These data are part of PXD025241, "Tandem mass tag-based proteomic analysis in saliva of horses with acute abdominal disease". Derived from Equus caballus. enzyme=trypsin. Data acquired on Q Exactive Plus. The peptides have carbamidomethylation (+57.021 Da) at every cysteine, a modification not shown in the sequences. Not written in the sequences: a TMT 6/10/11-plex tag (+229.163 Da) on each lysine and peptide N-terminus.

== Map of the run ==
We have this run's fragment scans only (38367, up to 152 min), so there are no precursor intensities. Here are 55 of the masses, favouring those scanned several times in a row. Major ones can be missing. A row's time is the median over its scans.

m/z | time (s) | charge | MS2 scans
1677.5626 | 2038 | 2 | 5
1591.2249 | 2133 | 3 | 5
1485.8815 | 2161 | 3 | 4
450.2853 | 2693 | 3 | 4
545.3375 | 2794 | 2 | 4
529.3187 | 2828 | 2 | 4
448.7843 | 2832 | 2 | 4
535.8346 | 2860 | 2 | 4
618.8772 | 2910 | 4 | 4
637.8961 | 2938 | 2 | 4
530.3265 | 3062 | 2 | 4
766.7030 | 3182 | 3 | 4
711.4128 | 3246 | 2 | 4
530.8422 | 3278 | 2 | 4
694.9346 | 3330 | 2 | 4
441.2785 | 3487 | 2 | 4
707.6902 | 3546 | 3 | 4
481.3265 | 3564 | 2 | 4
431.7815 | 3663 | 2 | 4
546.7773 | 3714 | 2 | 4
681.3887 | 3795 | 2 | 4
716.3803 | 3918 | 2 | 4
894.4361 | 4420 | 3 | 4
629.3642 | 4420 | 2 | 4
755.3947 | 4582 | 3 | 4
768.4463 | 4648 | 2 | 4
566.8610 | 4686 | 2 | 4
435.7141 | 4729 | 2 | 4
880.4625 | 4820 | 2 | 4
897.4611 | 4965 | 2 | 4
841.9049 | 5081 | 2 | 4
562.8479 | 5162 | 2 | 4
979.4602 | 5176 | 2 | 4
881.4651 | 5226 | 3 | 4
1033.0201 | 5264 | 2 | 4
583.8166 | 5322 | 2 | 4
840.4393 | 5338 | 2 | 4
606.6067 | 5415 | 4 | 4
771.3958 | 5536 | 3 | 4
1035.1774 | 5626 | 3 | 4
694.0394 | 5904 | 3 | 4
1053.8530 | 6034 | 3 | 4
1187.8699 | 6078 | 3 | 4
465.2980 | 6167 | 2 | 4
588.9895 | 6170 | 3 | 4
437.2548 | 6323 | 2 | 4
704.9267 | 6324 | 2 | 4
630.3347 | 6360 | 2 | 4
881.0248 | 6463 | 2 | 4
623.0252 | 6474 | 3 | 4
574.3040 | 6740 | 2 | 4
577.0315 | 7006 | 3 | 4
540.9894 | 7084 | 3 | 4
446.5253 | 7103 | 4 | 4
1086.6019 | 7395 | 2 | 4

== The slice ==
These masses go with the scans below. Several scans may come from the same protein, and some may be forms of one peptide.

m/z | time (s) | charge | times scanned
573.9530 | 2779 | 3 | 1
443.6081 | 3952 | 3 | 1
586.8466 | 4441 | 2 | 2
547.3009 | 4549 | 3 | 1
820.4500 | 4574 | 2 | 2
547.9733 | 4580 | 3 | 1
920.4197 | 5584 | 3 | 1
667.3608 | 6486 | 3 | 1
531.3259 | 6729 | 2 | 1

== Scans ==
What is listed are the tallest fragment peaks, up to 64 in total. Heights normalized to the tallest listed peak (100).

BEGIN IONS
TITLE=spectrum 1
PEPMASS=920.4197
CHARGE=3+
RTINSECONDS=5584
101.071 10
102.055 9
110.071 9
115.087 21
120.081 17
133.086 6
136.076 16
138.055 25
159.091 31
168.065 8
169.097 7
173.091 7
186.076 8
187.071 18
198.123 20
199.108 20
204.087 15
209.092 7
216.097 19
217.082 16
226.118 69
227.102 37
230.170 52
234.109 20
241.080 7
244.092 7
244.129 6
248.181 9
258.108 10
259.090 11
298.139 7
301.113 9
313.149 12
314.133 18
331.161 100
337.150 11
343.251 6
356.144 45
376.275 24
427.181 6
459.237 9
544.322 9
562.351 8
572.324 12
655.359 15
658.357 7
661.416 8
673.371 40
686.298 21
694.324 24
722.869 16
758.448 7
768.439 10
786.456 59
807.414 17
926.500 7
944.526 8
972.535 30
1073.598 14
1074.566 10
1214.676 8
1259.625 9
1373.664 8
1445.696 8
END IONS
Explained peaks: 101.07 imm. Q, 102.06 imm. E, 159.09 imm. W, 169.10 int. AP, 173.09 int. TA, 187.07 int. AD, 198.12 int. PQ-CO, 199.11 int. PE-CO, 209.09 int. PE-H2O, 216.10 y2-H2O, 217.08 y2-NH3, 226.12 int. PQ, 227.10 int. PE, 230.17 cleaved tag, 234.11 y2, 241.08 int. EE-H2O, 244.09 int. EGG, 258.11 int. AGE, 259.09 int. EE, 298.14 int. EAP, 301.11 int. ADN, 313.15 y3-H2O, 314.13 y3-NH3, 331.16 y3, 356.14 int. PEE, 427.18 int. EAPE, 459.24 b2, 572.32 b3, 655.36 b4-H2O, 673.37 b4, 686.30 y6, 768.44 b5-H2O, 786.46 b5, 972.54 b6
Peptide: DNLTLWTADNAGEEGGEAPEEPQS
Certainty: high
Competing matches: none close
Protein: Palmitoyltransferase (SFN, F7CIM1)

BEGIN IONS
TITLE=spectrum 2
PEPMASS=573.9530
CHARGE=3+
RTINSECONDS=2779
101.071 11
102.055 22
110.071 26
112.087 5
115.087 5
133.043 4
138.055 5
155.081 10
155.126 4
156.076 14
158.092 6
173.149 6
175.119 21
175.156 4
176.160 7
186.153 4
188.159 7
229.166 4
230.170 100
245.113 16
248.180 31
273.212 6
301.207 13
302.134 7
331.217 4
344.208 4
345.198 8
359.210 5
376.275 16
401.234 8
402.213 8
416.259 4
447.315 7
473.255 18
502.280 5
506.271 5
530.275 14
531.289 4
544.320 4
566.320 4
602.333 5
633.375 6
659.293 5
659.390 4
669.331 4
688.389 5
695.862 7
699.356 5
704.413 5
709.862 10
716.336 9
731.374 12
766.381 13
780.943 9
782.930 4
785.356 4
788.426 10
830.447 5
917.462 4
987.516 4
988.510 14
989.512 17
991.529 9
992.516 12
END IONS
Explained peaks: 102.06 imm. E, 230.17 cleaved tag, 245.11 y2, 302.13 y3, 401.23 b2, 502.28 a3, 530.28 b3, 659.39 y4, 709.86 b9++, 716.34 b5, 785.36 b6-H2O, 788.43 y5, 917.46 y6
Peptide: GNEEGSEEKGPE
Certainty: high
Competing matches: none close
Protein: Palmitoyltransferase (SFN, F7CIM1)

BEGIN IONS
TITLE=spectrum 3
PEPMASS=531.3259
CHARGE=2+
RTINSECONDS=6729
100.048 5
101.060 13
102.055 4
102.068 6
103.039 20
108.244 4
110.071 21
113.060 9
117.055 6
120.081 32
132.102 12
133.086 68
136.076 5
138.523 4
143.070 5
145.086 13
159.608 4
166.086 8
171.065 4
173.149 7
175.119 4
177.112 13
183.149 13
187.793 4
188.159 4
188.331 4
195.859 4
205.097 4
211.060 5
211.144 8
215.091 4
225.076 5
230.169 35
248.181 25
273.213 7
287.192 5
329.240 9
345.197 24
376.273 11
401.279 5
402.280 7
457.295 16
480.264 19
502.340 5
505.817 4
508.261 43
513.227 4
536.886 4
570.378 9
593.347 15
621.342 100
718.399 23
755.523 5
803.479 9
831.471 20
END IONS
Explained peaks: 132.10 y1, 136.08 imm. Y, 230.17 cleaved tag, 345.20 b1, 480.26 a2, 508.26 b2, 593.35 a3, 621.34 b3, 718.40 b4, 831.47 b5
Peptide: DYLPIVL
Certainty: high
Competing matches: none close
Protein: Lactoperoxidase (LPO, F7C3Z3)

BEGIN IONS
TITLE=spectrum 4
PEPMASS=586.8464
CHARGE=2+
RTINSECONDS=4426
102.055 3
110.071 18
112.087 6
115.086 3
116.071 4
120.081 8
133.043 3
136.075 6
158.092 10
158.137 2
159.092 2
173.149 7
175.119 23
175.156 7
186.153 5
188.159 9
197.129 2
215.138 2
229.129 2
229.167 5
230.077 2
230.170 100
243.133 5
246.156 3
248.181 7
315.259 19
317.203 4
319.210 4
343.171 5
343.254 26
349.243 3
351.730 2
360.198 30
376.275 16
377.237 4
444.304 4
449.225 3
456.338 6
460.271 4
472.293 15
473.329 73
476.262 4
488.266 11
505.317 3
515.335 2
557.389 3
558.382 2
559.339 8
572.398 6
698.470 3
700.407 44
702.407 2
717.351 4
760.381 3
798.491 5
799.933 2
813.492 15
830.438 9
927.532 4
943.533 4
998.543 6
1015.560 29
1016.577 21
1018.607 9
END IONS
Explained peaks: 102.06 imm. E, 112.09 imm. R-NH3, 158.09 y1-NH3, 175.12 y1, 229.13 y2-NH3, 230.17 cleaved tag, 246.16 y2, 315.26 a1, 343.17 y3-NH3, 343.25 b1, 360.20 y3, 456.34 b2, 557.39 a3, 698.47 b4, 717.35 y6, 813.49 b5, 830.44 y7, 927.53 b6
Peptide: ILEIDNAR
Certainty: very high
Competing matches: none close

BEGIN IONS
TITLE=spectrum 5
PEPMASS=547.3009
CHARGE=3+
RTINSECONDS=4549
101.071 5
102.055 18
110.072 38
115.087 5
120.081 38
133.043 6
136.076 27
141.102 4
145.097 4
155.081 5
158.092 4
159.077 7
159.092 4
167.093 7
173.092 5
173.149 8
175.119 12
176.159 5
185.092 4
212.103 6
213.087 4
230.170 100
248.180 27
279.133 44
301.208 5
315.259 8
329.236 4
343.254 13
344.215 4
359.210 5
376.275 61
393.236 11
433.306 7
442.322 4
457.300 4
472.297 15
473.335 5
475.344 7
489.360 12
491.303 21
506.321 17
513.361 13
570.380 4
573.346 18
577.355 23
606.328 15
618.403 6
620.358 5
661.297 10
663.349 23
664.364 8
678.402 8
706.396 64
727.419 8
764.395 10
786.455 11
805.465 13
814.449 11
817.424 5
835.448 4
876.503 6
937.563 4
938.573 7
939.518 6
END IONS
Explained peaks: 102.06 imm. E, 136.08 imm. Y, 230.17 cleaved tag, 376.28 y1, 393.24 b1, 491.30 y2, 506.32 b2, 577.36 b3, 606.33 y3, 663.35 y4, 678.40 a4, 706.40 b4, 764.40 y5, 805.47 b5, 817.42 y6-H2O, 876.50 b6
Peptide: YLAEVATGDN(+0.98)K
Certainty: very high
Competing matches: none close
Protein: Palmitoyltransferase (SFN, F7CIM1)

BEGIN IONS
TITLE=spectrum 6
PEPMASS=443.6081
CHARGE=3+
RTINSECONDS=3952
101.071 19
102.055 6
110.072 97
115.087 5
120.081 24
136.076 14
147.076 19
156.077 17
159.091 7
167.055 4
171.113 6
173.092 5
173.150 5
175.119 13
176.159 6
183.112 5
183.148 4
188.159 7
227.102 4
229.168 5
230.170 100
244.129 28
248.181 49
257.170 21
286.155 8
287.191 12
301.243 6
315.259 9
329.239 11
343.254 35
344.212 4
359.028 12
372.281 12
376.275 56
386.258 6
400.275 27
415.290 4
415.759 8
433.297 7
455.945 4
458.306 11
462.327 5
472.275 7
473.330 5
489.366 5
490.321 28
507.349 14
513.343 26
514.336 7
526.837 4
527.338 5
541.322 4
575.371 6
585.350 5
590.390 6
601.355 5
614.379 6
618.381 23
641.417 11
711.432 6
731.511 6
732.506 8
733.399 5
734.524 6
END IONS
Explained peaks: 101.07 imm. Q, 110.07 imm. H, 120.08 imm. F, 230.17 cleaved tag, 257.17 y2++, 315.26 a1, 343.25 b1, 376.28 y1, 462.33 a2, 490.32 b2, 590.39 a3, 601.36 b3-NH3, 614.38 y3, 618.38 b3, 711.43 y4
Peptide: LFQPTHK
Certainty: very high
Competing matches: none close
Protein: Lactoperoxidase (LPO, F7C3Z3)

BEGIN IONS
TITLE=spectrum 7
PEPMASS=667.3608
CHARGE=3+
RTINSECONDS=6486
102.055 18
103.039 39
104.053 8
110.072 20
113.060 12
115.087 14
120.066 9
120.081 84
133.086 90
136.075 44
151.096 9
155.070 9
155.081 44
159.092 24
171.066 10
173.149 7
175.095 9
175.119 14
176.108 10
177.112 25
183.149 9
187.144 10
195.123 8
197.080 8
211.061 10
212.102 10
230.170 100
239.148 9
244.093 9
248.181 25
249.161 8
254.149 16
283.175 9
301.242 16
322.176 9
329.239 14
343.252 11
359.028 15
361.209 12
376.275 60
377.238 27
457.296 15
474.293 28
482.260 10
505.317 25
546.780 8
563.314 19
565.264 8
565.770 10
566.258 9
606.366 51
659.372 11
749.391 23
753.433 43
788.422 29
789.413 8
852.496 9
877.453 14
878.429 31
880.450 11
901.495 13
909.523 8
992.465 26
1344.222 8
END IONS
Explained peaks: 102.06 imm. E, 120.08 imm. F, 159.09 imm. W, 230.17 cleaved tag, 254.15 int. PGV, 376.28 y1, 377.24 b1, 505.32 y2, 563.31 b2, 606.37 y3, 749.39 b3, 753.43 y4, 852.50 y5, 878.43 b4, 909.52 y6, 992.47 b5
Peptide: FWWENPGVFTEK with an M+2 precursor
Certainty: very high
Competing matches: none close
Protein: Lactoperoxidase (LPO, F7C3Z3)

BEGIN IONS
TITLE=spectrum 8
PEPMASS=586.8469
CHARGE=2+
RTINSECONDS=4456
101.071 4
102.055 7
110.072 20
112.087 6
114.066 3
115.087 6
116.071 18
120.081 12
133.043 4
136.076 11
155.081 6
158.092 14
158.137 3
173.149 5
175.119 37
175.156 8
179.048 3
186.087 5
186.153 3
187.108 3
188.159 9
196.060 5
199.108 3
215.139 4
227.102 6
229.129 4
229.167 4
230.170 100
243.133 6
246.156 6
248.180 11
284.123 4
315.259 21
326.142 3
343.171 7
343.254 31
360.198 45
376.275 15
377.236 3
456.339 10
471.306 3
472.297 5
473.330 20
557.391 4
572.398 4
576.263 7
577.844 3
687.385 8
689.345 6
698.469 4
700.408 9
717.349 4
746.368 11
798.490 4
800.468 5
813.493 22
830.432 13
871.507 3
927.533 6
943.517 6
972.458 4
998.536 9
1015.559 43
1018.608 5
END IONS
Same precursor as scan 4. The peaks in common include that scan's b4, b5, b6, y1, y2, y3, y6 and y7.
Explained peaks: 102.06 imm. E, 112.09 imm. R-NH3, 158.09 y1-NH3, 175.12 y1, 229.13 y2-NH3, 230.17 cleaved tag, 246.16 y2, 315.26 a1, 343.17 y3-NH3, 343.25 b1, 360.20 y3, 456.34 b2, 557.39 a3, 577.84 parent-H2O++, 698.47 b4, 717.35 y6, 813.49 b5, 830.43 y7, 927.53 b6
Peptide: ILEIDNAR
Certainty: very high
Competing matches: none close

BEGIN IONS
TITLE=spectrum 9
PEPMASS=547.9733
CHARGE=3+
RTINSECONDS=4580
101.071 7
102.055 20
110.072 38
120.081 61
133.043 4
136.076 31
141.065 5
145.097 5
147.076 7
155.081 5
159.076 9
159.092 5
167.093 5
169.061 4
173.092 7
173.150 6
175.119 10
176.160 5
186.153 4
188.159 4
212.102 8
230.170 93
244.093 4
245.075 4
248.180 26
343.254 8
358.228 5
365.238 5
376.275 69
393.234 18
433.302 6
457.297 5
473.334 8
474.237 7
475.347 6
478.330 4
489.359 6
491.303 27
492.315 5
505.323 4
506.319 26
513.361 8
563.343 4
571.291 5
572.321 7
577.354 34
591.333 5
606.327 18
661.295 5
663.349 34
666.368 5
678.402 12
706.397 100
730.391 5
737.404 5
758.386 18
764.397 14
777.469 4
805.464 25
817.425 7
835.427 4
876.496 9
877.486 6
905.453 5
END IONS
Explained peaks: 102.06 imm. E, 136.08 imm. Y, 141.07 int. TG-H2O, 145.10 int. AT-CO, 155.08 int. AT-H2O, 159.08 int. TG, 173.09 int. AT, 230.17 cleaved tag, 365.24 a1, 376.28 y1, 393.23 b1, 491.30 y2, 506.32 b2, 577.35 b3, 606.33 y3, 663.35 y4, 678.40 a4, 706.40 b4, 764.40 y5, 777.47 a5, 805.46 b5, 817.43 y6-H2O, 835.43 y6, 876.50 b6
Peptide: YLAEVATGDN(+0.98)K with an M+2 precursor
Certainty: high
Competing matches: none close
Protein: Palmitoyltransferase (SFN, F7CIM1)

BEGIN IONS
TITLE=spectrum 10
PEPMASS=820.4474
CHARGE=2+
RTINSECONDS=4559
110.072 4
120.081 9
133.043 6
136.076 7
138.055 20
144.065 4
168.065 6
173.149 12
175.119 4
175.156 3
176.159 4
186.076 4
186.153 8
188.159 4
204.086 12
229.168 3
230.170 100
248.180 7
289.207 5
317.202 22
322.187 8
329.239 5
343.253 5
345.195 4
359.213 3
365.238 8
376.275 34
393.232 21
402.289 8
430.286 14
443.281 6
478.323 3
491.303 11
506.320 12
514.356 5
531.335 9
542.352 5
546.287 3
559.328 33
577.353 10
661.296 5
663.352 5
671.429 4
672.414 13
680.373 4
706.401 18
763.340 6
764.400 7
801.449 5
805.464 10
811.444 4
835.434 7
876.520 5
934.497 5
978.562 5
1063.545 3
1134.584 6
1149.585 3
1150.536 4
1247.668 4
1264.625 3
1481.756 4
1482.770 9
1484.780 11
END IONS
The same neutral mass as scan 5, in a different charge state and at about the same time. Shared peaks include that scan's b2, b3, b4, b5, y1, y2, y4 and y5.
Explained peaks: 136.08 imm. Y, 230.17 cleaved tag, 365.24 a1, 376.28 y1, 393.23 b1, 478.32 a2, 491.30 y2, 506.32 b2, 577.35 b3, 663.35 y4, 706.40 b4, 764.40 y5, 805.46 b5, 811.44 parent-H2O++, 835.43 y6, 934.50 y7, 1063.55 y8, 1134.58 y9, 1247.67 y10, 1264.63 b10
Peptide: YLAEVATGDN(+0.98)K
Certainty: high
Competing matches: none close
Protein: Palmitoyltransferase (SFN, F7CIM1)

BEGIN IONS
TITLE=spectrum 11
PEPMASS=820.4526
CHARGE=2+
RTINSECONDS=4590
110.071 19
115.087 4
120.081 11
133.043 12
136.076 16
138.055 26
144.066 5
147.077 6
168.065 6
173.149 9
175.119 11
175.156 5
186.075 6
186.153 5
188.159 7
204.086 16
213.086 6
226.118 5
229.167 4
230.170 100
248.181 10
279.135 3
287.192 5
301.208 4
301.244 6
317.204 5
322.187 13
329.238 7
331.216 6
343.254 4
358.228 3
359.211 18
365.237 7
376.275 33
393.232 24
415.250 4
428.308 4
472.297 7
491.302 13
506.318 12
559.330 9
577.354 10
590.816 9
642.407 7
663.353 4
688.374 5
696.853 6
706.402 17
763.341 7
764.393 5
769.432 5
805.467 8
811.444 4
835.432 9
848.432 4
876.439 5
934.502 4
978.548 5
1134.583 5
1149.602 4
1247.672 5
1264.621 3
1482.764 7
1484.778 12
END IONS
Same neutral mass as scan 5, at another charge. Recurring here: scan 5's b2, b3, b4, b5, y1, y2, y4 and y5.
Explained peaks: 136.08 imm. Y, 230.17 cleaved tag, 365.24 a1, 376.28 y1, 393.23 b1, 491.30 y2, 506.32 b2, 577.35 b3, 663.35 y4, 688.37 b4-H2O, 706.40 b4, 764.39 y5, 805.47 b5, 811.44 parent-H2O++, 835.43 y6, 934.50 y7, 1134.58 y9, 1149.60 b9, 1247.67 y10, 1264.62 b10
Peptide: YLAEVATGDN(+0.98)K
Certainty: very high
Competing matches: none close
Protein: Palmitoyltransferase (SFN, F7CIM1)

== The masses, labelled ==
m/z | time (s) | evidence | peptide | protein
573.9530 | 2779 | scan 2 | GNEEGSEEKGPE | SFN
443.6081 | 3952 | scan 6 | LFQPTHK | LPO
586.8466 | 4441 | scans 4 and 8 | ILEIDNAR | -
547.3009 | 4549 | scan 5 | YLAEVATGDN(+0.98)K | SFN
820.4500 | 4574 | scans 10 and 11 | YLAEVATGDN(+0.98)K | SFN
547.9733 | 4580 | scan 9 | YLAEVATGDN(+0.98)K with an M+2 precursor | SFN
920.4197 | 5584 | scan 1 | DNLTLWTADNAGEEGGEAPEEPQS | SFN
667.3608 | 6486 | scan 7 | FWWENPGVFTEK with an M+2 precursor | LPO
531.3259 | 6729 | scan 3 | DYLPIVL | LPO

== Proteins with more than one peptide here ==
- Scans 1, 2, 5, 9, 10 and 11: 3 peptides of Palmitoyltransferase (SFN, F7CIM1). These scans cover residues 307-318, 368-378 and 463-486 of its 486 residues.
- Scans 3, 6 and 7: 3 peptides of Lactoperoxidase (LPO, F7C3Z3). These scans cover residues 427-433, 537-543 and 644-655 of its 711 residues.